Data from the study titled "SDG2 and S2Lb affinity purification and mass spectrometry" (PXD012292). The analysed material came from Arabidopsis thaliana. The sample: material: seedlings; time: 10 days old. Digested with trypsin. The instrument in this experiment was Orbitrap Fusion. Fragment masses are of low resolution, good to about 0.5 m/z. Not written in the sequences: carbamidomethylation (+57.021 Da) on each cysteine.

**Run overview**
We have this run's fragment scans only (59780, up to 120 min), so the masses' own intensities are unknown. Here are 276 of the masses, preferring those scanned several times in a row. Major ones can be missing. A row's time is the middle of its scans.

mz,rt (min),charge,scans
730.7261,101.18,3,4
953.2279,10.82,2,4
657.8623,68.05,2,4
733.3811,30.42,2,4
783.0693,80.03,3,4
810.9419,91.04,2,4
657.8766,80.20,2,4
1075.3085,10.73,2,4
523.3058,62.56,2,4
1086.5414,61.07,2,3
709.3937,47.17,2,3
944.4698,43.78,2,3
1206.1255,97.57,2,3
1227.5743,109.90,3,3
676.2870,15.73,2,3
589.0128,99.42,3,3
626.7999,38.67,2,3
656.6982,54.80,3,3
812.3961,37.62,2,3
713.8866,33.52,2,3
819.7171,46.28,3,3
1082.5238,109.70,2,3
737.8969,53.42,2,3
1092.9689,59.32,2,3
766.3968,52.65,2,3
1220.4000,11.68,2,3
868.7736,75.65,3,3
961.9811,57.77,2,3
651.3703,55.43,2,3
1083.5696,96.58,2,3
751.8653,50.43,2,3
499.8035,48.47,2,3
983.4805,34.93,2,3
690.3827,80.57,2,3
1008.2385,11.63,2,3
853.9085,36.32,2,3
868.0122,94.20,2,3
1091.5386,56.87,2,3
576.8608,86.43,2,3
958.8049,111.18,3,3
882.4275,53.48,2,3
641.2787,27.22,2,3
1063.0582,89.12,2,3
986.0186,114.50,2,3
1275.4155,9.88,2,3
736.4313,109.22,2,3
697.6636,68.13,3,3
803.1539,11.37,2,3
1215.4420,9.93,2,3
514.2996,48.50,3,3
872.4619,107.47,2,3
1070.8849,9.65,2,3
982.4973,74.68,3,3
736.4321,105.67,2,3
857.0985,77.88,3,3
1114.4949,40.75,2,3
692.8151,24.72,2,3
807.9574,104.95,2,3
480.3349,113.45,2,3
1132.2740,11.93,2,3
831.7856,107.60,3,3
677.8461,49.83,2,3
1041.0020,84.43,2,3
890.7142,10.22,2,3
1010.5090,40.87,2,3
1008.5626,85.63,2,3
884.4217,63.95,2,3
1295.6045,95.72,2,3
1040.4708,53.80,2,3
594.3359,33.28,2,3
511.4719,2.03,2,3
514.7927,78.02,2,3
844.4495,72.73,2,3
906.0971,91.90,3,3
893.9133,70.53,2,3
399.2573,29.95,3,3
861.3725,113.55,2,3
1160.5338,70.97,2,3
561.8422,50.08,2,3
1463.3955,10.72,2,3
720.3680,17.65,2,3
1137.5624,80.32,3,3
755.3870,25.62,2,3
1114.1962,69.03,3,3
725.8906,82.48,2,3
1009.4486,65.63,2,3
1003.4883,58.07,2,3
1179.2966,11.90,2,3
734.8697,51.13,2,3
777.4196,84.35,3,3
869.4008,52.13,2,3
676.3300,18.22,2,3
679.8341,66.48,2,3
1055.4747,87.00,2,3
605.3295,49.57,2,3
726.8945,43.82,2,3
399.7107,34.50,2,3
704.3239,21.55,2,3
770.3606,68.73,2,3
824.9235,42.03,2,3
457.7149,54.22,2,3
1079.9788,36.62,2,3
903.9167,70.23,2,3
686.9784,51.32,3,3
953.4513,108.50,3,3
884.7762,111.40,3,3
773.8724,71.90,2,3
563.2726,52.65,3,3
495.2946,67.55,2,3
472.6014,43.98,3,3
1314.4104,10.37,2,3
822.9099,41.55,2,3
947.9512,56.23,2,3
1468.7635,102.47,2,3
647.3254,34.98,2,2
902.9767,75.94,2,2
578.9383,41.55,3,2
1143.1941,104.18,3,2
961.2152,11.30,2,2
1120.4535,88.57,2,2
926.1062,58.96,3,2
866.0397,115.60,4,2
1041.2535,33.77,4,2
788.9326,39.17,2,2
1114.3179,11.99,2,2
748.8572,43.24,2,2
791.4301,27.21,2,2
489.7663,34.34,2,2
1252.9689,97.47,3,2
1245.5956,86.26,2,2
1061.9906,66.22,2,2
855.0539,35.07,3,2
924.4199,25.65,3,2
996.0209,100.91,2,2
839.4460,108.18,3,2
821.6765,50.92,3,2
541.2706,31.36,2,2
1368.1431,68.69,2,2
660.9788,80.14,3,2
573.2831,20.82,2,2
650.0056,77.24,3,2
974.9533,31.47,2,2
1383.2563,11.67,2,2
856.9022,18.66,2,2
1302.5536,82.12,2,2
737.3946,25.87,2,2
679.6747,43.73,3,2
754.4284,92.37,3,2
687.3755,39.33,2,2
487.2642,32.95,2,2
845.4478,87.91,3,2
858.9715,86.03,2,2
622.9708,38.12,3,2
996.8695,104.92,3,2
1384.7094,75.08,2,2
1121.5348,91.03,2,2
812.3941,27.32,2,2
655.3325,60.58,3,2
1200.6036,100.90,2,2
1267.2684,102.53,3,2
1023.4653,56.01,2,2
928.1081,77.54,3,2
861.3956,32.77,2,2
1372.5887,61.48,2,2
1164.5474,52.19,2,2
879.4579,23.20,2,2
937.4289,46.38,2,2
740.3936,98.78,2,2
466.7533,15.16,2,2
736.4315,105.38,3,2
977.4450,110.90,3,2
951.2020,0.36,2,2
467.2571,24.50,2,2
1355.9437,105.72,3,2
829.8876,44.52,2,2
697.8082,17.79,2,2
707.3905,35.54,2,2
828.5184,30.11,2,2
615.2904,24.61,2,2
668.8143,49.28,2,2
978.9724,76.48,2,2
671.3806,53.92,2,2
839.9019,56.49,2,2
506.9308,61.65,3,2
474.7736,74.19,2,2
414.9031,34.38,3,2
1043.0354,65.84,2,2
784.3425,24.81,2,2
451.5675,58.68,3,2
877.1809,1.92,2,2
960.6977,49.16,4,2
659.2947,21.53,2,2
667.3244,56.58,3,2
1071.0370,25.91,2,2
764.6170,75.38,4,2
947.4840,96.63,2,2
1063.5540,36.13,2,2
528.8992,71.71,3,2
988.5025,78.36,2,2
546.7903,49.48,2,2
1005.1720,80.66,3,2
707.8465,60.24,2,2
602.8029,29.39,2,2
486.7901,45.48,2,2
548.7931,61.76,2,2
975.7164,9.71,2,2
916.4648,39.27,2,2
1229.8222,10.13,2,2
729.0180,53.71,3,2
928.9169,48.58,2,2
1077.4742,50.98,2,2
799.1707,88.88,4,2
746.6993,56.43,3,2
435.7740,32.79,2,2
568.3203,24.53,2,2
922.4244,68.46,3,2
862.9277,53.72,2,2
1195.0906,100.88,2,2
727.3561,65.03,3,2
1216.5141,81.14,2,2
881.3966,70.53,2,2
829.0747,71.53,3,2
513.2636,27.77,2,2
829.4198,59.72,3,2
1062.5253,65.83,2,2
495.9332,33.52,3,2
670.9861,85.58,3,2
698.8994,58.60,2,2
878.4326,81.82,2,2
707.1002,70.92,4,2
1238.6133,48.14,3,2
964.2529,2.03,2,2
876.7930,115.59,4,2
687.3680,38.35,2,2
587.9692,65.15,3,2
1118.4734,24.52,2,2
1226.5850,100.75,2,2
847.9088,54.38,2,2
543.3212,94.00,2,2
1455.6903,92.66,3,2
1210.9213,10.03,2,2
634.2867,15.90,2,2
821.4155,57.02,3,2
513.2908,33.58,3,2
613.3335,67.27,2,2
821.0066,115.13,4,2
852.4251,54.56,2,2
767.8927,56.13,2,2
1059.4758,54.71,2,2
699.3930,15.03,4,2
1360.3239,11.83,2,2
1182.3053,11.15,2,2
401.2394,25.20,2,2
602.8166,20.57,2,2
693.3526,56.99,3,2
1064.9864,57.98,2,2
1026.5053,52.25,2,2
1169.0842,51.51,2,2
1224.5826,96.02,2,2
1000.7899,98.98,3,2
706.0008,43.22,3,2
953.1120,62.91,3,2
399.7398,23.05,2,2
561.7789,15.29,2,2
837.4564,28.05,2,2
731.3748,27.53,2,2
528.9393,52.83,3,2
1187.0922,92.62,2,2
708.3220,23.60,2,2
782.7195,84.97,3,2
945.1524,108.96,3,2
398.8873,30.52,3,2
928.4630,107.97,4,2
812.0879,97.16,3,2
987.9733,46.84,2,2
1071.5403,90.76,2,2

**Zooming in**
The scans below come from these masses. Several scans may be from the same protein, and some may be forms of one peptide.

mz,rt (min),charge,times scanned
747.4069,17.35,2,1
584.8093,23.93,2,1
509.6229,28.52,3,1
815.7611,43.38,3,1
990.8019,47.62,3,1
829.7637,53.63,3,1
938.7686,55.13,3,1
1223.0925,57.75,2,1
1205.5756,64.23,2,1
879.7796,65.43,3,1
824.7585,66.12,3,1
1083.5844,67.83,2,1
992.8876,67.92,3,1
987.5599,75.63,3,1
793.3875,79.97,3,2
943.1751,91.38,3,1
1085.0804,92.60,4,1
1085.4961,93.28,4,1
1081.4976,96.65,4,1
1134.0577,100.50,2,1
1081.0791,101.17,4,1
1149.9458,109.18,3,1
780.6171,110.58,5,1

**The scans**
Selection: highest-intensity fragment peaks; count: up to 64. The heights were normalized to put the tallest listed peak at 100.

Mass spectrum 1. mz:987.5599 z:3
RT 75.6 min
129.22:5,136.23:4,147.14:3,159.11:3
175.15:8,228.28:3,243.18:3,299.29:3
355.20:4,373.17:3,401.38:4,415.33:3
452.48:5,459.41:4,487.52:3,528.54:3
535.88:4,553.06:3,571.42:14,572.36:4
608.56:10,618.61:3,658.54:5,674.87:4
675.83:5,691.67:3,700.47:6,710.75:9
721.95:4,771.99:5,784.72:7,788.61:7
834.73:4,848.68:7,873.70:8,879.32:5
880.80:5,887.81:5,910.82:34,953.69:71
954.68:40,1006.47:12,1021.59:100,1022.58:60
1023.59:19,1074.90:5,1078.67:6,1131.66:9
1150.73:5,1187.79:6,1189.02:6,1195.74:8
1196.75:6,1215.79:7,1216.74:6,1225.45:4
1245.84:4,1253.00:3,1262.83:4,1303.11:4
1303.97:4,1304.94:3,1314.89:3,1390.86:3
What each peak is:
- 175.15: y1 +R
- 459.41: y4 +NGL
- 700.47: y6 +IQ
- 1078.67: y9 +QHL
- 1215.79: y10 +H
- 608.56: y10++
- 1314.89: y11 +V
- 243.18: b2 +LE
- 299.29: b5++ +PTR
- 553.06: b10++
- 710.75: b13++ +MLA
- 788.61: b15++ +VG
- 873.70: b17++ +AV
- 1006.47: b19++ +HQ
- 1074.90: b20++ +H
- 1187.79: b22++ +LI
- 1216.74: y10 isotope
Proposed sequence: LEPTRPSIPIMLAVGAVHQHLIQNGLR
Match confidence: 90%
Protein: Ferredoxin-dependent glutamate synthase 1, chloroplastic/mitochondrial (GLU1, Q9ZNZ7)

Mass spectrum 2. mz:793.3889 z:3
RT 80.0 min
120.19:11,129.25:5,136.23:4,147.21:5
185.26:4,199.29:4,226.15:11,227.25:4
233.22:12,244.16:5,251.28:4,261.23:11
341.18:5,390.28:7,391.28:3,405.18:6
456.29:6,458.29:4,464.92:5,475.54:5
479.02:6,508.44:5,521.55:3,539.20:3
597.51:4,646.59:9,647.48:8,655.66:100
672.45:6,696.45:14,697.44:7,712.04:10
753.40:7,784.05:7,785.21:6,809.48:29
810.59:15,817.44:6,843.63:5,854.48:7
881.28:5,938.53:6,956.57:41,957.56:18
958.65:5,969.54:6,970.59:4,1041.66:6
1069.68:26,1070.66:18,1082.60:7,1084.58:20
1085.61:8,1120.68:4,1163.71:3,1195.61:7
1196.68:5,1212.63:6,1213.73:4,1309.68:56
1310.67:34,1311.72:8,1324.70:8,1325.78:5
What each peak is:
- 147.21: y1 +K
- 753.40: y6
- 854.48: y7 +T
- 969.54: y8 +D
- 1084.58: y9 +D
- 1212.63: y10 +Q
- 1309.68: y11 +P
- 655.66: y11++
- 712.04: y12++ +L
- 251.28: b2 +LH
- 508.44: b5 +TGV
- 696.45: b7 +GM
- 809.48: b8 +I
- 956.57: b9 +F
- 479.02: b9++
- 1069.68: b10 +L
- 129.25: y1-H2O
- 458.29: y4-NH3
- 1195.61: y10-NH3
- 646.59: y11-H2O++
- 233.22: b2-H2O
- 938.53: b9-H2O
- 120.19: Imm-F
- 697.44: b7 isotope
- 810.59: b8 isotope
- 957.56: b9 isotope
- 970.59: y8 isotope
- 1070.66: b10 isotope
- 1085.61: y9 isotope
- 1196.68: y10-NH3 isotope
- 1213.73: y10 isotope
- 1310.67: y11 isotope
Proposed sequence: LHTGVGMIFLPQDDTFMQEAK
Match confidence: 99%
Protein: Ferredoxin-dependent glutamate synthase 1, chloroplastic/mitochondrial (GLU1, Q9ZNZ7)

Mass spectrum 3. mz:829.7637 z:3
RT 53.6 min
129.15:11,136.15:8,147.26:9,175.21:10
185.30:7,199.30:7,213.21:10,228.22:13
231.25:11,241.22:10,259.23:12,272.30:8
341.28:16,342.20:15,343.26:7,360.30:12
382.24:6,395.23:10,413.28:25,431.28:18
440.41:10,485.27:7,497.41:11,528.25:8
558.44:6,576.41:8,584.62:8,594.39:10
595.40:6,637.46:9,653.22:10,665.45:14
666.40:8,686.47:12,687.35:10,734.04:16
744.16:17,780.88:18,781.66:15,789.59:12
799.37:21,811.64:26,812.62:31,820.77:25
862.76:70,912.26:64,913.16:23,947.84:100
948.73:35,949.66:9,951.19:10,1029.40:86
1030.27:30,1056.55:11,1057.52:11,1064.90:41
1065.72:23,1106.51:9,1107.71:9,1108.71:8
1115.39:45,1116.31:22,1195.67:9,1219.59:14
What each peak is:
- 175.21: y1 +R
- 584.62: y10++
- 653.22: y11++ +H
- 862.76: y14++ +YQQ
- 912.26: y15++ +V
- 947.84: y16++ +A
- 1029.40: y17++ +Y
- 1064.90: y18++ +A
- 1115.39: y19++ +T
- 259.23: b2 +(ac)-SE
- 360.30: b3 +T
- 431.28: b4 +A
- 594.39: b5 +Y
- 665.45: b6 +A
- 231.25: a2
- 780.88: y13++ or y20-H2O+++
- 136.15: Imm-Y
Proposed sequence: (ac)-SETAYAVYQQHLSNRPVNVLR
Match confidence: 85%
Protein: Ferredoxin-dependent glutamate synthase 1, chloroplastic/mitochondrial (GLU1, Q9ZNZ7)

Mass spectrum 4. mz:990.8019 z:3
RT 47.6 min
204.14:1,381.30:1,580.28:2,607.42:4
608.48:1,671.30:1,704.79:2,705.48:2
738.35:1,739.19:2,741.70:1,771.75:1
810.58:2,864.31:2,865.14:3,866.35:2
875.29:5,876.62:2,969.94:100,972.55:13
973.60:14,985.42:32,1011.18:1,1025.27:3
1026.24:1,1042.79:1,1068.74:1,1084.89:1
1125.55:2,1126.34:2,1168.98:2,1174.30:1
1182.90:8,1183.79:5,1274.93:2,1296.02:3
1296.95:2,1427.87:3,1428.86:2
What each peak is:
- 607.42: y5
- 875.29: b15++
- 1025.27: b17++ +YH
- 1182.90: b20++ +SNN
- 1296.02: b22++ +PE
- 608.48: y5 isotope
Proposed sequence: RLENFGFIQFRPGGEYHSNNPEM(ox)SK
Match confidence: 90%
Protein: Ferredoxin-dependent glutamate synthase 1, chloroplastic/mitochondrial (GLU1, Q9ZNZ7)

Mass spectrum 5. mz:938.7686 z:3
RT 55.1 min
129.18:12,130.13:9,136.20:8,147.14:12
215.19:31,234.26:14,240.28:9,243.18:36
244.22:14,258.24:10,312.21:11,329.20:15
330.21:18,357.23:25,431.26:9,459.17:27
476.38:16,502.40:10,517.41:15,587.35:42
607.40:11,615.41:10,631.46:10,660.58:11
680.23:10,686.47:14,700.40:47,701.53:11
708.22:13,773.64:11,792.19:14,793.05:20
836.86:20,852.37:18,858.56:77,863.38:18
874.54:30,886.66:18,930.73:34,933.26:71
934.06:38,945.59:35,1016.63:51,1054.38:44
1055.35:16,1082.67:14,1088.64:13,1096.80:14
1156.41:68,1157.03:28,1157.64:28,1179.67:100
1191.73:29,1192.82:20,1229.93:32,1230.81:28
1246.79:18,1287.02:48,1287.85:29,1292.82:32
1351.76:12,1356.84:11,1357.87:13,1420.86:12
What each peak is:
- 147.14: y1 +K
- 234.26: y2 +S
- 607.40: y5 +PEM(ox)
- 1054.38: y18++
- 1156.41: y20++ +GF
- 1229.93: y21++ +F
- 1287.02: y22++ +N
- 858.56: y22+++
- 243.18: b2 +LE
- 357.23: b3 +N
- 708.22: b6 +FGF
- 129.18: y1-H2O
- 215.19: a2
- 329.20: a3
- 136.20: Imm-Y
Proposed sequence: LENFGFIQFRPGGEYHSNNPEM(ox)SK
Match confidence: 90%
Protein: Ferredoxin-dependent glutamate synthase 1, chloroplastic/mitochondrial (GLU1, Q9ZNZ7)

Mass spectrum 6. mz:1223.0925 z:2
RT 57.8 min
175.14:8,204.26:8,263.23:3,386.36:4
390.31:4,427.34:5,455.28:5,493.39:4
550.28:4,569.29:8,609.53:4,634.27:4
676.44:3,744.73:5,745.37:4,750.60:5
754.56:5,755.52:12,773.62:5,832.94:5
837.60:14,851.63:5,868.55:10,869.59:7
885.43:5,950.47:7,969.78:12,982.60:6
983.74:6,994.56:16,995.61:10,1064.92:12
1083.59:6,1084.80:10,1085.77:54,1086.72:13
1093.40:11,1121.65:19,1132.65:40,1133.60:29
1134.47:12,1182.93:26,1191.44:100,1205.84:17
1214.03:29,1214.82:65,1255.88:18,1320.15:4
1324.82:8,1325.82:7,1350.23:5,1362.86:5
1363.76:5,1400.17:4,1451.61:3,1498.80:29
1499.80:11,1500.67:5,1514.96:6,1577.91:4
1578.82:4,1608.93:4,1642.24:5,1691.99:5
What each peak is:
- 175.14: y1 +R
- 390.31: y3 +QS
- 837.60: y6 +NWM(ox)
- 950.47: y7 +L
- 1121.65: y9 +GN
- 1362.86: y11 +IQ
- 1577.91: y13 +NT
- 1064.92: y18++
- 1093.40: y19++ +G
- 455.28: b4
- 569.29: b5 +N
- 755.52: b7 +GE
- 868.55: b8 +I
- 982.60: b9 +N
- 1083.59: b10 +T
- 1324.82: b12 +IQ
- 1608.93: b15 +GNL
- 609.53: b6-NH3
- 851.63: b8-NH3
- 427.34: a4
- 1214.03: p-H2O++
- 869.59: b8 isotope
- 1325.82: b12 isotope
- 1578.82: y13 isotope
Proposed sequence: FLGHNGEINTIQGNLNWM(ox)QSR
Match confidence: 99%
Protein: Ferredoxin-dependent glutamate synthase 1, chloroplastic/mitochondrial (GLU1, Q9ZNZ7)

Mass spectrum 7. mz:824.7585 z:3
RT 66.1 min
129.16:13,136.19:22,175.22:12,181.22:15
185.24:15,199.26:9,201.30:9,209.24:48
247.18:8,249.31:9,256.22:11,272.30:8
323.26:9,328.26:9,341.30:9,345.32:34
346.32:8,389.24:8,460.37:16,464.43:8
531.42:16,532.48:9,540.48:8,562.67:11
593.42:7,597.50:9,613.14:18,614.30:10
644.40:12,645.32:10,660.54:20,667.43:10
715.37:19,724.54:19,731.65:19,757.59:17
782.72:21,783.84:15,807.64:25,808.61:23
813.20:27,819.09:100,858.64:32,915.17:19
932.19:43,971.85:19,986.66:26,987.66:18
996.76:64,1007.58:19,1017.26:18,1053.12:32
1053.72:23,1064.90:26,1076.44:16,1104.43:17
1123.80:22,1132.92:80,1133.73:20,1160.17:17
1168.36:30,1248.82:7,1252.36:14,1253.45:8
What each peak is:
- 175.22: y1 +R
- 345.32: y3 +GL
- 460.37: y4 +N(deam)
- 531.42: y5 +A
- 644.40: y6 +I
- 757.59: y7 +L
- 858.64: y8 +T
- 986.66: y9 +Q
- 1123.80: y10 +H
- 562.67: y10++
- 613.14: y11++ +T
- 813.20: y15++
- 1104.43: y20++
- 1132.92: y21++ +G
- 1168.36: y22++ +A
- 209.24: b2 +HA
- 323.26: b4 +GG
- 1248.82: b12
- 915.17: b17++
- 971.85: b18++ +I
- 1064.90: b20++ +AN(deam)
- 328.26: y3-NH3
- 181.22: a2
- 819.09: p-H2O+++
- 987.66: y9 isotope
Proposed sequence: HAGGPWELGLTETHQTLIAN(deam)GLR
Match confidence: 95%
Protein: Ferredoxin-dependent glutamate synthase 1, chloroplastic/mitochondrial (GLU1, Q9ZNZ7)

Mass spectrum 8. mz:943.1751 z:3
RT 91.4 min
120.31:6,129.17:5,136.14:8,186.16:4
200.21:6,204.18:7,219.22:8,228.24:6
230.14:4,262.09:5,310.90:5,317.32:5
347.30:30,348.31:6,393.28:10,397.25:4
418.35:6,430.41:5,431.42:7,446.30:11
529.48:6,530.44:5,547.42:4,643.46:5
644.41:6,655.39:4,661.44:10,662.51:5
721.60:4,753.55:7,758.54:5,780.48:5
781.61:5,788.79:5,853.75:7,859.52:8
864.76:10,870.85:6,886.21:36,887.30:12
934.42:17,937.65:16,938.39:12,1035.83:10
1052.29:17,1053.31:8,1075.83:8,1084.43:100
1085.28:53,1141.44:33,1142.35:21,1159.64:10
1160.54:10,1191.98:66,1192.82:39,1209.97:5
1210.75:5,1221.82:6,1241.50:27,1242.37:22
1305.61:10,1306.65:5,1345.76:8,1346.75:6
What each peak is:
- 204.18: y2 +GK
- 317.32: y3 +I
- 431.42: y4 +N
- 859.52: y8
- 430.41: y8++
- 886.21: y16++
- 1035.83: y19++ +AID
- 1084.43: y20++ +P
- 1141.44: y21++ +N
- 1191.98: y22++ +T
- 1241.50: y23++ +V
- 1305.61: y24++ +Q
- 219.22: b2 +FA
- 347.30: b3 +Q
- 446.30: b4 +V
- 547.42: b5 +T
- 661.44: b6 +N
- 758.54: b7 +P
- 129.17: y1-H2O
- 186.16: y2-H2O
- 864.76: y24-H2O+++
- 643.46: b6-H2O
- 644.41: b6-NH3
- 418.35: a4
- 937.65: p-H2O+++
- 662.51: b6 isotope
Proposed sequence: FAQVTNPAIDPLREGLVM(ox)SLEVNIGK
Match confidence: 99%
Protein: Ferredoxin-dependent glutamate synthase 1, chloroplastic/mitochondrial (GLU1, Q9ZNZ7) (or a close relative)

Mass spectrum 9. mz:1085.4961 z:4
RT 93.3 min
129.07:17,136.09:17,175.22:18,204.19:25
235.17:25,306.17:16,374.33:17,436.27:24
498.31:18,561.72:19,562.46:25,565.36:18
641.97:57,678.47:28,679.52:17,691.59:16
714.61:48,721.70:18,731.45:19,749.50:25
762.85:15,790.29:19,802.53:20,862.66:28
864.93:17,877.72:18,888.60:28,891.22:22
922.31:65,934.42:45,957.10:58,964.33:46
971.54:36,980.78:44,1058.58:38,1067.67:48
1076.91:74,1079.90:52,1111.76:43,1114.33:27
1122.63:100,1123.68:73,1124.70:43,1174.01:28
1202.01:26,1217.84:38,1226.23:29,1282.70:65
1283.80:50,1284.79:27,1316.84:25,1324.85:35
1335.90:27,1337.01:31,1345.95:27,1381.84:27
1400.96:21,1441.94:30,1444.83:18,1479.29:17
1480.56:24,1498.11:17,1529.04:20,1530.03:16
What each peak is:
- 175.22: y1 +R
- 436.27: y3 +TC
- 565.36: y4 +E
- 678.47: y5 +L
- 749.50: y6 +A
- 1122.63: y9 +PYL
- 1282.70: y10 +C
- 641.97: y10++
- 1381.84: y11 +V
- 691.59: y11++
- 235.17: b2 +M(ox)S
- 306.17: b3 +A
- 1226.23: b22++
- 891.22: b24+++ +GY
- 1479.29: b28++
- 1529.04: b29++ +V
- 731.45: y6-H2O
- 862.66: y7 or b16++
- 136.09: Imm-Y
- 1123.68: y9 isotope
- 1283.80: y10 isotope
Proposed sequence: M(ox)SASIVADTAQCFSTHHFACLVGYGASAVCPYLALETCR picked at isotope +1
Match confidence: 85%
Protein: Ferredoxin-dependent glutamate synthase 1, chloroplastic/mitochondrial (GLU1, Q9ZNZ7)

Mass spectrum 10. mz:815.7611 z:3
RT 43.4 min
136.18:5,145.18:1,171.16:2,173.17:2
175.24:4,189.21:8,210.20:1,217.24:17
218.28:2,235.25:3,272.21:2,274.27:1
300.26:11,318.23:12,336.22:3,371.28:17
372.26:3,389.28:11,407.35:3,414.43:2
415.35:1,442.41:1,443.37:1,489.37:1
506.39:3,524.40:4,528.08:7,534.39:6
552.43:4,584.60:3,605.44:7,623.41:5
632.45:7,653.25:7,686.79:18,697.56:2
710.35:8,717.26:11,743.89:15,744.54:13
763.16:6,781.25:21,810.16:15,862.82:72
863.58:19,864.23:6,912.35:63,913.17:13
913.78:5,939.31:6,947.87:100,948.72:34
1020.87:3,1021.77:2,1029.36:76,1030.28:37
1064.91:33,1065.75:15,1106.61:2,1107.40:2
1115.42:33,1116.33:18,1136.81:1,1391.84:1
Against scan 3, the neutral mass is about 42.01 Da lighter. The peaks in common include scan 3's y10++, y11++, y14++, y15++, y16++, y17++, y18++ and y19++. Moved by the same mass: scan 3's b2 to 217.24, b3 to 318.23, b4 to 389.28, b5 to 552.43, b6 to 623.41.
What each peak is:
- 175.24: y1 +R
- 697.56: y6
- 528.08: y9++ +SNR
- 584.60: y10++ +L
- 653.25: y11++ +H
- 717.26: y12++ +Q
- 781.25: y13++ +Q
- 862.82: y14++ +Y
- 912.35: y15++ +V
- 947.87: y16++ +A
- 632.45: y16+++
- 1029.36: y17++ +Y
- 686.79: y17+++
- 1064.91: y18++ +A
- 710.35: y18+++
- 1115.42: y19++ +T
- 743.89: y19+++
- 217.24: b2 +SE
- 318.23: b3 +T
- 389.28: b4 +A
- 552.43: b5 +Y
- 623.41: b6 +A
- 1391.84: b12
- 300.26: b3-H2O
- 371.28: b4-H2O
- 534.39: b5-H2O
- 605.44: b6-H2O
- 189.21: a2
- 524.40: a5
- 810.16: p-H2O+++
- 136.18: Imm-Y
- 372.26: b4-H2O isotope
Proposed sequence: SETAYAVYQQHLSNRPVNVLR
Match confidence: 99%
Protein: Ferredoxin-dependent glutamate synthase 1, chloroplastic/mitochondrial (GLU1, Q9ZNZ7)

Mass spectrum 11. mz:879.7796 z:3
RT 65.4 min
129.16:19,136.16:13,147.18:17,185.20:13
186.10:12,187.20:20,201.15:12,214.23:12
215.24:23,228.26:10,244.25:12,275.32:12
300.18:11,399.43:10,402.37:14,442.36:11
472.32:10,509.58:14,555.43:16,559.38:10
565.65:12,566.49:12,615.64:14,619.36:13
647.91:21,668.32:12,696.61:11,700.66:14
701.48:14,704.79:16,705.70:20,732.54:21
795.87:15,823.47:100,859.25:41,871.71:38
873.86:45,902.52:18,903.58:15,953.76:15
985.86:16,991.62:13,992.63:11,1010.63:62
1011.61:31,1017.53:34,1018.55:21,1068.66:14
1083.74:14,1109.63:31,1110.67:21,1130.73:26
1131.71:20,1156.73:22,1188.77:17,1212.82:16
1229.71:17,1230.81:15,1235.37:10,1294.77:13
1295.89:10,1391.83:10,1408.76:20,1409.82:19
What each peak is:
- 147.18: y1 +K
- 275.32: y2 +K
- 1010.63: y8
- 1109.63: y9 +V
- 555.43: y9++
- 1294.77: y11 +GQ
- 647.91: y11++
- 1408.76: y12 +N
- 704.79: y12++
- 953.76: y17++
- 1083.74: y19++ +M(ox)I
- 823.47: y22+++ +PGM(ox)
- 472.32: b5
- 619.36: b6 +M(ox)
- 732.54: b7 +I
- 902.52: b9 +AV
- 1130.73: b11 +DL
- 1229.71: b12 +V
- 615.64: b12++
- 129.16: y1-H2O
- 1017.53: b10 or b19++
- 873.86: p-H2O+++
- 136.16: Imm-Y
- 1011.61: y8 isotope
- 1110.67: y9 isotope
- 1131.71: b11 isotope
- 1230.81: b12 isotope
- 1295.89: y11 isotope
- 1409.82: y12 isotope
Proposed sequence: LGPGM(ox)M(ox)IAVDLVNGQVYENTEVKK
Match confidence: 99%
Protein: Ferredoxin-dependent glutamate synthase 1, chloroplastic/mitochondrial (GLU1, Q9ZNZ7)

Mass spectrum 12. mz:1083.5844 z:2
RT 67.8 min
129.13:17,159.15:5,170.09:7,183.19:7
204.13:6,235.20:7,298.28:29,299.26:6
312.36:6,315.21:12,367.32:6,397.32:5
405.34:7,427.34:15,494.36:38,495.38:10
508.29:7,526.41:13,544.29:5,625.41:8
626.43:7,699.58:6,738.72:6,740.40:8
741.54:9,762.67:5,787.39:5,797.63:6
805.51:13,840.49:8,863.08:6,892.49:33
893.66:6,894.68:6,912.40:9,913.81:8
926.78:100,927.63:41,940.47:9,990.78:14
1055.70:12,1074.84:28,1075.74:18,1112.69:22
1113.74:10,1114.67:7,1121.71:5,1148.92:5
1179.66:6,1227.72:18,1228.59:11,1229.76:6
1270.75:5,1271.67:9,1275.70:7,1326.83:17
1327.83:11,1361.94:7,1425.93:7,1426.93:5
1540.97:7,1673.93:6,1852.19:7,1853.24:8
What each peak is:
- 397.32: y3 +HLK
- 494.36: y4 +P
- 805.51: y7 +PTL
- 892.49: y8 +S
- 1055.70: y9 +Y
- 1112.69: y10 +G
- 1227.72: y11 +D
- 1326.83: y12 +V
- 1425.93: y13 +V
- 1540.97: y14 +D
- 1852.19: y17 +PLT
- 926.78: y17++
- 990.78: y18++ +K
- 315.21: b2 +WK
- 626.43: b5 +PLT
- 741.54: b6 +D
- 840.49: b7 +V
- 129.13: y1-H2O
- 298.28: b2-NH3
- 508.29: b4-NH3
- 1074.84: p-H2O++
- 495.38: y4 isotope
- 893.66: y8 isotope
- 1113.74: y10 isotope
- 1228.59: y11 isotope
- 1327.83: y12 isotope
- 1426.93: y13 isotope
- 1853.24: y17 isotope
Proposed sequence: WKPLTDVVDGYSPTLPHLK
Match confidence: 99%
Protein: Ferredoxin-dependent glutamate synthase 1, chloroplastic/mitochondrial (GLU1, Q9ZNZ7)

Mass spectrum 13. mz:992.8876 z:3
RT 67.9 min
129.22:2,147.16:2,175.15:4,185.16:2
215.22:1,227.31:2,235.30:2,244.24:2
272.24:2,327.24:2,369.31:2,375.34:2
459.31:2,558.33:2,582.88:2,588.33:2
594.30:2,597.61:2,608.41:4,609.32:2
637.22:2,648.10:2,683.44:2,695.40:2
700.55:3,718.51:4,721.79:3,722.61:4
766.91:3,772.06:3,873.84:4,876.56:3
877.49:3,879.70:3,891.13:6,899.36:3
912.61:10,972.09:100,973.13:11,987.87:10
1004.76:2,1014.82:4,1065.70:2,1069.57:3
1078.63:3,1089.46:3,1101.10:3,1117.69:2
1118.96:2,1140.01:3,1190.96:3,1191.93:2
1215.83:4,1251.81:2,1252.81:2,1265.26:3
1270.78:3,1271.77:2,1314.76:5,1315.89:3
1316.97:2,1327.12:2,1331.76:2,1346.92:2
Against scan 1, this peptide measures about 15.98 Da heavier. Shared peaks include that scan's y1, y4, y6, y9, y10, y10++ and y11. Shifted by that mass, divided by the ion's charge: scan 1's b13++ to 718.51.
What each peak is:
- 175.15: y1 +R
- 459.31: y4 +NGL
- 700.55: y6 +IQ
- 1078.63: y9 +QHL
- 1215.83: y10 +H
- 608.41: y10++
- 1314.76: y11 +V
- 1190.96: y22++
- 912.61: y25+++ +PTR
- 1251.81: b11
- 718.51: b13++ +LA
- 876.56: b8-H2O
- 877.49: b8-NH3
- 1252.81: b11 isotope
- 1315.89: y11 isotope
Proposed sequence: LEPTRPSIPIM(ox)LAVGAVHQHLIQNGLR
Match confidence: 90%
Protein: Ferredoxin-dependent glutamate synthase 1, chloroplastic/mitochondrial (GLU1, Q9ZNZ7)

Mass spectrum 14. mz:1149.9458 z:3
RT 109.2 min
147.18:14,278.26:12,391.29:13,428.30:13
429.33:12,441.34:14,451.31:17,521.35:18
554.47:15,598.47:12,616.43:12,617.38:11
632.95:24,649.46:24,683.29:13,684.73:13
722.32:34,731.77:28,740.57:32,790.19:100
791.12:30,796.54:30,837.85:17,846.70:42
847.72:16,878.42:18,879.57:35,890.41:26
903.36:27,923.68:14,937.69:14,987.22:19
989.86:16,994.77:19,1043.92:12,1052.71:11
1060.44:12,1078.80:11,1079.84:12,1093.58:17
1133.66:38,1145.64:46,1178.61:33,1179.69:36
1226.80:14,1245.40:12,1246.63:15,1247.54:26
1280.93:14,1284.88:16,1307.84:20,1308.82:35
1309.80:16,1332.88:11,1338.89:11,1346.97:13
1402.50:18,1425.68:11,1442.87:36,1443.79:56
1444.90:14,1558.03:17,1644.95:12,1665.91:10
What each peak is:
- 147.18: y1 +K
- 278.26: y2 +M
- 391.29: y3 +L
- 649.46: y5 +EE
- 890.41: y8 +GAL
- 1133.66: y10 +NE
- 1246.63: y11 +L
- 1442.87: y13 +PV
- 722.32: y13++
- 441.34: b4
- 554.47: b5 +L
- 796.54: b7 +EL
- 632.95: b12++
- 740.57: b14++ +SQ
- 790.19: b15++ +V
- 846.70: b16++ +I
- 903.36: b17++ +L
- 937.69: b18-H2O++
- 994.77: b19-H2O++
Proposed sequence: RGNILELGPENASQVILSNPVLNEGALEELMK
Match confidence: 99%
Protein: Ferredoxin-dependent glutamate synthase 1, chloroplastic/mitochondrial (GLU1, Q9ZNZ7)

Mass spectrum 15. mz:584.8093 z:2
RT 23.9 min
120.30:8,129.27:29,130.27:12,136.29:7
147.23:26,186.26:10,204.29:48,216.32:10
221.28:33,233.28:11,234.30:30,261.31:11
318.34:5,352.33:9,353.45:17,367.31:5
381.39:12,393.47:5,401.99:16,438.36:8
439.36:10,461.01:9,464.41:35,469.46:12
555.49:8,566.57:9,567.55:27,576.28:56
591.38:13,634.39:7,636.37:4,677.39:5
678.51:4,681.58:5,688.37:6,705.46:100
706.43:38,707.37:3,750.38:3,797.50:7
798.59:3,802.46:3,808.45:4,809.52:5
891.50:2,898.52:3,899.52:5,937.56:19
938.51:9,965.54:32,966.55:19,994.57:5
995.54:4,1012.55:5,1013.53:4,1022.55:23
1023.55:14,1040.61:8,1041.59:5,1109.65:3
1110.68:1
What each peak is:
- 147.23: y1 +K
- 204.29: y2 +G
- 367.31: y3 +Y
- 464.41: y4 +P
- 899.52: y8
- 1012.55: y9 +I
- 591.38: b5
- 705.46: b6 +N
- 353.45: b6++
- 802.46: b7 +P
- 401.99: b7++
- 965.54: b8 +Y
- 1022.55: b9 +G
- 186.26: y2-H2O
- 688.37: b6-NH3
- 677.39: a6
- 937.56: a8
- 129.27: a1 or y1-H2O
- 576.28: p-H2O++
- 120.30: Imm-F
- 136.29: Imm-Y
- 706.43: b6 isotope
- 966.55: b8 isotope
- 1013.53: y9 isotope
- 1023.55: b9 isotope
Proposed sequence: RISSFNPYGK
Match confidence: 99%
Protein: Ferredoxin-dependent glutamate synthase 1, chloroplastic/mitochondrial (GLU1, Q9ZNZ7)

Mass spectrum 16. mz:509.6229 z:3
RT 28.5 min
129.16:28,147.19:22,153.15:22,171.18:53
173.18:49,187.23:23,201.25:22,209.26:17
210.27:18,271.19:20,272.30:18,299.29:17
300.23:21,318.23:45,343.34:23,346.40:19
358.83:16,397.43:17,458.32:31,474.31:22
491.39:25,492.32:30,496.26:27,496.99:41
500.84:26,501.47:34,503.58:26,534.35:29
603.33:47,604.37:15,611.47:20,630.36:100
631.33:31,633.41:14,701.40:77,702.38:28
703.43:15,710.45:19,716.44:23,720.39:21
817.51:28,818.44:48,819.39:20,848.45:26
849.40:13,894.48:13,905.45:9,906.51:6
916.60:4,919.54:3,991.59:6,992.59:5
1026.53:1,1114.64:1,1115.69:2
What each peak is:
- 147.19: y1 +K
- 346.40: y3 +AQ
- 474.31: y4 +Q
- 603.33: y5 +E
- 716.44: y6 +I
- 358.83: y6++
- 817.51: y7 +T
- 916.60: y8 +V
- 1114.64: y10 +PT
- 300.23: b3 +NGK
- 611.47: b6 +IPT
- 710.45: b7 +V
- 129.16: y1-H2O
- 492.32: b5-H2O
- 397.43: b8-H2O++
- 604.37: y5 isotope
Proposed sequence: NGKIPTVTIEQAQK
Match confidence: 99%
Protein: Ferredoxin-dependent glutamate synthase 1, chloroplastic/mitochondrial (GLU1, Q9ZNZ7)

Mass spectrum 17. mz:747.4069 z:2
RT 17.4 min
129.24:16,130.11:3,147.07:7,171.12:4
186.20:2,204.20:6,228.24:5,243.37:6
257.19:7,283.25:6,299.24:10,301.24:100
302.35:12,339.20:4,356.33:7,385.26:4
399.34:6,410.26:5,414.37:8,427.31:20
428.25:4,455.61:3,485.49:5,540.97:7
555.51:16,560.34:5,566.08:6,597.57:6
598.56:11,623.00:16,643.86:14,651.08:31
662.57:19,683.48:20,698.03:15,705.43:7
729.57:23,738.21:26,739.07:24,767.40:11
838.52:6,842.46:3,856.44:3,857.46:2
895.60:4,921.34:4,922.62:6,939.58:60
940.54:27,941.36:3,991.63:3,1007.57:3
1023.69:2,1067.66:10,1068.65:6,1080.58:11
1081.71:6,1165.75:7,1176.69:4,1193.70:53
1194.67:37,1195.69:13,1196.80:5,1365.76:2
What each peak is:
- 147.07: y1 +K
- 204.20: y2 +G
- 301.24: y3 +P
- 414.37: y4 +L
- 842.46: y9
- 939.58: y10 +P
- 1067.66: y11 +K
- 1195.69: y13 +GA
- 598.56: y13++
- 662.57: y14++ +Q
- 698.03: y15++ +A
- 171.12: b2 +VA
- 299.24: b3 +Q
- 356.33: b4 +G
- 427.31: b5 +A
- 555.51: b6 +K
- 838.52: b9 +PGE
- 895.60: b10 +G
- 1080.58: b12 +GQ
- 1193.70: b13 +L
- 129.24: y1-H2O
- 186.20: y2-H2O
- 283.25: y3-H2O
- 767.40: y8-H2O
- 922.62: y10-NH3
- 339.20: b4-NH3
- 410.26: b5-NH3
- 1176.69: b13-NH3
- 399.34: a5
- 1165.75: a13
- 428.25: b5 isotope
- 940.54: y10 isotope
- 1068.65: y11 isotope
- 1081.71: b12 isotope
- 1194.67: b13 isotope
- 1196.80: y13 isotope
Proposed sequence: VAQGAKPGEGGQLPGK
Match confidence: 99%
Protein: Ferredoxin-dependent glutamate synthase 1, chloroplastic/mitochondrial (GLU1, Q9ZNZ7) (or a close relative)

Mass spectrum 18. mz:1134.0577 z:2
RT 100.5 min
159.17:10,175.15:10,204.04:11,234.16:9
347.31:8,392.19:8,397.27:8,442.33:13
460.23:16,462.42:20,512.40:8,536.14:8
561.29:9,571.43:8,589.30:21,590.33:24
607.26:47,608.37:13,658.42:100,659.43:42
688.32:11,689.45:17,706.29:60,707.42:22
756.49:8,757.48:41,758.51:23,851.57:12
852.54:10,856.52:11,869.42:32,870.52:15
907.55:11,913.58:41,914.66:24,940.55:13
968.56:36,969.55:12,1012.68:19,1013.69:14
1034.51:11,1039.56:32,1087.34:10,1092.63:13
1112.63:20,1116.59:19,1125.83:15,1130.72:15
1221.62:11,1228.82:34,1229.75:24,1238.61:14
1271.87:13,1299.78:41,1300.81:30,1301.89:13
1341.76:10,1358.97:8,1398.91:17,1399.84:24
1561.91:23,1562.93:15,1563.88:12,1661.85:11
What each peak is:
- 347.31: y3 +EAK
- 462.42: y4 +D
- 561.29: y5 +V
- 658.42: y6 +P
- 757.48: y7 +V
- 856.52: y8 +V
- 913.58: y9 +G
- 1012.68: y10 +V
- 571.43: y11++ +E
- 1228.82: y12 +S
- 1299.78: y13 +A
- 1398.91: y14 +V
- 1561.91: y15 +Y
- 460.23: b4
- 607.26: b5 +F
- 706.29: b6 +V
- 869.42: b7 +Y
- 968.56: b8 +V
- 1039.56: b9 +A
- 442.33: b4-H2O
- 589.30: b5-H2O
- 590.33: b5-NH3
- 688.32: b6-H2O
- 689.45: b6-NH3
- 851.57: b7-H2O
- 1238.61: b11-NH3
- 940.55: a8
- 608.37: b5 isotope
- 659.43: y6 isotope
- 707.42: b6 isotope
- 758.51: y7 isotope
- 870.52: b7 isotope
- 914.66: y9 isotope
- 969.55: b8 isotope
- 1013.69: y10 isotope
- 1229.75: y12 isotope
- 1300.81: y13 isotope
- 1562.93: y15 isotope
Proposed sequence: (ac)-TSDNFVYVASEVGVVPVDEAK
Match confidence: 45%
Protein: Ferredoxin-dependent glutamate synthase 1, chloroplastic/mitochondrial (GLU1, Q9ZNZ7), if the peptide is right

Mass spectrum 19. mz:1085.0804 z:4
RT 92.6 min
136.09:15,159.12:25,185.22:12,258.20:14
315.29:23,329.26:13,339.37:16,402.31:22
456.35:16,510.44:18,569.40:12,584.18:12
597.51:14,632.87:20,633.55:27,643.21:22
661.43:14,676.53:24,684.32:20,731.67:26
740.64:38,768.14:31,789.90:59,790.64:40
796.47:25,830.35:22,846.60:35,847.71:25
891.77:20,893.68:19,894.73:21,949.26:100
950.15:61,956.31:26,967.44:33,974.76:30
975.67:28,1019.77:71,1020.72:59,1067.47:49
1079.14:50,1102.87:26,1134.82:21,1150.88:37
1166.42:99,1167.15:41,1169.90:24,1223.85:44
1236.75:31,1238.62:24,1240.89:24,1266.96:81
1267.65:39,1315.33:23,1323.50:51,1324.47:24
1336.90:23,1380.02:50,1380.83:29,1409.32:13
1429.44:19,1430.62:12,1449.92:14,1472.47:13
What each peak is:
- 1166.42: y9
- 1266.96: y22++
- 1323.50: y23++ +L
- 1380.02: y24++ +I
- 1429.44: y25++ +V
- 1336.90: y36+++
- 796.47: b7
- 1079.14: b10 +GPE
- 597.51: b11++ +N
- 632.87: b12++ +A
- 676.53: b13++ +S
- 740.64: b14++ +Q
- 789.90: b15++ +V
- 846.60: b16++ +I
Proposed sequence: RGNILELGPENASQVILSNPVLNEGALEELM(ox)KDQYLKPK picked at isotope +1
Match confidence: 55%
Alternatives: RGNILELGPENASQVILSNP(ox)VLNEGALEELMKDQYLKPK picked at isotope +1 [20%]
The fragments leave the site open.
Protein: Ferredoxin-dependent glutamate synthase 1, chloroplastic/mitochondrial (GLU1, Q9ZNZ7), if the peptide is right

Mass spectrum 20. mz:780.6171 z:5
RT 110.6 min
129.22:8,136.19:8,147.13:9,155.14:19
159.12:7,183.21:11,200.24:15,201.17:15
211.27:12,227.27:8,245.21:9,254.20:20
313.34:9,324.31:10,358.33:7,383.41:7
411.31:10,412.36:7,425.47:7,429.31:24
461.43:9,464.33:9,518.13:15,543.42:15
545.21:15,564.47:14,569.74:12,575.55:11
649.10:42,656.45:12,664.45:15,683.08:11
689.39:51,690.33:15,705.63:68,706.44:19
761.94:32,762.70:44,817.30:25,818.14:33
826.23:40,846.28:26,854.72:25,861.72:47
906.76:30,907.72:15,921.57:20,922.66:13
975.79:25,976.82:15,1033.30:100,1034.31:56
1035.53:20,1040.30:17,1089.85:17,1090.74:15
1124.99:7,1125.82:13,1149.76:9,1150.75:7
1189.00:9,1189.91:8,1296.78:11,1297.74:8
What each peak is:
- 147.13: y1 +K
- 429.31: y4 +PNA
- 543.42: y5 +N
- 656.45: y6 +I
- 921.57: y8 +HQ
- 461.43: y8++
- 518.13: y9++ +L
- 1149.76: y10 +D
- 575.55: y10++
- 1296.78: y11 +F
- 649.10: y11++
- 705.63: y12++ +I
- 761.94: y13++ +L
- 826.23: y14++ +Q
- 861.72: y15++ +A
- 1040.30: y18++ +EDL
- 155.14: b2 +PG
- 254.20: b3 +V
- 464.33: b5 +PL
- 664.45: b7 +IS
- 854.72: b16++
- 1033.30: b19++ +IED
- 689.39: b19+++
- 1089.85: b20++ +L
- 1124.99: b21++ +A
- 129.22: y1-H2O
- 200.24: y2-H2O
- 201.17: y2-NH3
- 411.31: y4-H2O
- 975.79: y17++ or b18++
- 136.19: Imm-Y
- 922.66: y8 isotope
- 1150.75: y10 isotope
- 1297.74: y11 isotope
Proposed sequence: PGVPLISPPPHHDIYSIEDLAQLIFDLHQINPNAK
Match confidence: 99%
Protein: Ferredoxin-dependent glutamate synthase 1, chloroplastic/mitochondrial (GLU1, Q9ZNZ7)

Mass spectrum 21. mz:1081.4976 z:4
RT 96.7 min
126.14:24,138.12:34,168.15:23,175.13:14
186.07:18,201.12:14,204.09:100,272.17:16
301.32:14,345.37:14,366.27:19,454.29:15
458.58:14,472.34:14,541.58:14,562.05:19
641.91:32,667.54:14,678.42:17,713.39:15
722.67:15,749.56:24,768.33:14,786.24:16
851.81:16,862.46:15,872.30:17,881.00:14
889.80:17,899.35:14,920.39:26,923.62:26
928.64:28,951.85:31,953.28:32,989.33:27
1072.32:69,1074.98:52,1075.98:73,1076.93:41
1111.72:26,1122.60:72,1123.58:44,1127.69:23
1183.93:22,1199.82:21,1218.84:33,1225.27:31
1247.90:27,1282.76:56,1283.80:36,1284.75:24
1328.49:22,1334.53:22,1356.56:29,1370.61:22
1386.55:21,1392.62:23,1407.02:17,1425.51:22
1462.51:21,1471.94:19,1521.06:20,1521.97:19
What each peak is:
- 175.13: y1 +R
- 168.15: y2++ +C
- 678.42: y5 +LET
- 749.56: y6 +A
- 862.46: y7 +L
- 1122.60: y9 +PY
- 562.05: y9++
- 1282.76: y10 +C
- 641.91: y10++
- 786.24: b15++
- 1328.49: b24++
- 1356.56: b25++ +G
- 1392.62: b26++ +A
- 928.64: b26+++
- 1521.06: b29++ +SAV
- 201.12: b2-H2O
- 272.17: b3-H2O
- 472.34: b5-H2O
- 1123.58: y9 isotope
- 1283.80: y10 isotope
Proposed sequence: MSASIVADTAQCFSTHHFACLVGYGASAVCPYLALETCR picked at isotope +1
Match confidence: 90%
Protein: Ferredoxin-dependent glutamate synthase 1, chloroplastic/mitochondrial (GLU1, Q9ZNZ7)

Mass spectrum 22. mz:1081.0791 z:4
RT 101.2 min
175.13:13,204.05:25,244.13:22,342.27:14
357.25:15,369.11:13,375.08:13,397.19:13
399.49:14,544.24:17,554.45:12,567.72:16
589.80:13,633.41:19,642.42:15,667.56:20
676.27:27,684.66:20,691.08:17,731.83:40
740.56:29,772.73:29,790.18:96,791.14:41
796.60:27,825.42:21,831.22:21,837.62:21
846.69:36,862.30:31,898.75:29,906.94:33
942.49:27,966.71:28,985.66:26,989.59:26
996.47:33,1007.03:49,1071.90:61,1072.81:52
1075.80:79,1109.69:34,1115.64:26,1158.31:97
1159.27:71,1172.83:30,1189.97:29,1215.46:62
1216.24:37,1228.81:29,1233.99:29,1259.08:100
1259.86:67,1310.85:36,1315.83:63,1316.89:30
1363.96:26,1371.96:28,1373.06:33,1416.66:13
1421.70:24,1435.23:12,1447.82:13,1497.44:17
What each peak is:
- 244.13: y2 +PK
- 1109.69: y19++
- 772.73: y20+++ +P
- 1259.08: y22++ +SN
- 1371.96: y24++ +IL
- 1421.70: y25++ +V
- 554.45: b5
- 342.27: b6++ +E
- 796.60: b7 +L
- 676.27: b13++
- 740.56: b14++ +Q
- 790.18: b15++ +V
- 846.69: b16++ +I
- 825.42: a8
- 1158.31: y20++ or b22++
- 1215.46: y21++ or b23++
Proposed sequence: RGNILELGPENASQVILSNPVLNEGALEELMKDQYLKPK picked at isotope +1
Match confidence: 45%
Alternatives: RGNILELGPENASQVILSN(deam)PVLNEGALEELMKDQYLKPK [20%]; RGNILELGPENASQVILSNPVLN(deam)EGALEELMKDQYLKPK [5%]
The 1 Da shift has two readings: isotope or deamidation.
Protein: Ferredoxin-dependent glutamate synthase 1, chloroplastic/mitochondrial (GLU1, Q9ZNZ7), if the peptide is right

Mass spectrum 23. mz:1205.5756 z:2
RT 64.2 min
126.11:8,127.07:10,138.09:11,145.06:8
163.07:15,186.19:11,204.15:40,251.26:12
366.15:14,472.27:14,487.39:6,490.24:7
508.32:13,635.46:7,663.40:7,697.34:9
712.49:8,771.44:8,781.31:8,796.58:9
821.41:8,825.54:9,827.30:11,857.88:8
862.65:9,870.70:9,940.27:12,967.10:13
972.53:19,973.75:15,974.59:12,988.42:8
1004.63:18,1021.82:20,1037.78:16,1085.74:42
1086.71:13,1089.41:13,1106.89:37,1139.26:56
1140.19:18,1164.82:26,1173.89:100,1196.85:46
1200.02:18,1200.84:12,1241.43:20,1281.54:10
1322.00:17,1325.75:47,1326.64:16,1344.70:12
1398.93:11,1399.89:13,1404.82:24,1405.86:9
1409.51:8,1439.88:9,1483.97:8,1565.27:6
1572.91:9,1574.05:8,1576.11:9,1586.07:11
What each peak is:
- 870.70: y7
- 1325.75: y11
- 663.40: y11++
- 1586.07: y13 +FL
- 251.26: b2 +LH
- 508.32: b5 +TGV
- 712.49: b7 +GM(ox)
- 825.54: b8 +I
- 972.53: b9 +F
- 1085.74: b10 +L
- 490.24: b5-H2O
- 1164.82: b11-H2O
- 1196.85: p-H2O++
- 1086.71: b10 isotope
- 1326.64: y11 isotope
Proposed sequence: LHTGVGM(ox)IFLPQDDTFM(ox)QEAK
Match confidence: 90%
Protein: Ferredoxin-dependent glutamate synthase 1, chloroplastic/mitochondrial (GLU1, Q9ZNZ7)

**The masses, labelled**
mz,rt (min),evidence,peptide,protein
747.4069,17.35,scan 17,VAQGAKPGEGGQLPGK,GLU1 (or a close relative)
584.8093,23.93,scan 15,RISSFNPYGK,GLU1
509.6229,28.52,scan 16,NGKIPTVTIEQAQK,GLU1
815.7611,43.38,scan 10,SETAYAVYQQHLSNRPVNVLR,GLU1
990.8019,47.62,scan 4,RLENFGFIQFRPGGEYHSNNPEM(ox)SK,GLU1
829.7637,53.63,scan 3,(ac)-SETAYAVYQQHLSNRPVNVLR,GLU1
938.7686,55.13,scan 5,LENFGFIQFRPGGEYHSNNPEM(ox)SK,GLU1
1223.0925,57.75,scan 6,FLGHNGEINTIQGNLNWM(ox)QSR,GLU1
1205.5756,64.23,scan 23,LHTGVGM(ox)IFLPQDDTFM(ox)QEAK,GLU1
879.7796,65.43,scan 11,LGPGM(ox)M(ox)IAVDLVNGQVYENTEVKK,GLU1
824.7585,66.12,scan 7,HAGGPWELGLTETHQTLIAN(deam)GLR,GLU1
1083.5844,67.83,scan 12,WKPLTDVVDGYSPTLPHLK,GLU1
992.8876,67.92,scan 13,LEPTRPSIPIM(ox)LAVGAVHQHLIQNGLR,GLU1
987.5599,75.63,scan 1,LEPTRPSIPIMLAVGAVHQHLIQNGLR,GLU1
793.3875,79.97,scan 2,LHTGVGMIFLPQDDTFMQEAK,GLU1
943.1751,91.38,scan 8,FAQVTNPAIDPLREGLVM(ox)SLEVNIGK,GLU1 (or a close relative)
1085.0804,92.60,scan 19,RGNILELGPENASQVILSNPVLNEGALEELM(ox)KDQYLKPK picked at isotope +1 (uncertain),"GLU1, if the peptide is right"
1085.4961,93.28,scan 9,M(ox)SASIVADTAQCFSTHHFACLVGYGASAVCPYLALETCR picked at isotope +1,GLU1
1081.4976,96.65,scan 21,MSASIVADTAQCFSTHHFACLVGYGASAVCPYLALETCR picked at isotope +1,GLU1
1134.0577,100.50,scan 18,(ac)-TSDNFVYVASEVGVVPVDEAK (only a guess),"GLU1, if the peptide is right"
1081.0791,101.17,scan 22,RGNILELGPENASQVILSNPVLNEGALEELMKDQYLKPK picked at isotope +1 (only a guess),"GLU1, if the peptide is right"
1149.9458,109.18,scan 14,RGNILELGPENASQVILSNPVLNEGALEELMK,GLU1
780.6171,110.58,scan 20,PGVPLISPPPHHDIYSIEDLAQLIFDLHQINPNAK,GLU1

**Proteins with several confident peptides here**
- Scans 1, 2, 3, 4, 5, 6, 7, 8, 9, 10, 11, 12, 13, 14, 15, 16, 17, 20, 21 and 23: 16 peptides of Ferredoxin-dependent glutamate synthase 1, chloroplastic/mitochondrial (GLU1, Q9ZNZ7). These scans cover residues 175-195, 333-353, 494-527, 608-665, 719-784, 798-811, 890-914, 924-944, 1012-1030, 1067-1082, 1096-1130 and 1175-1197 of its 1622 residues. 2 of the peptides could also come from a close relative. Scans 18, 19 and 22 may belong here too.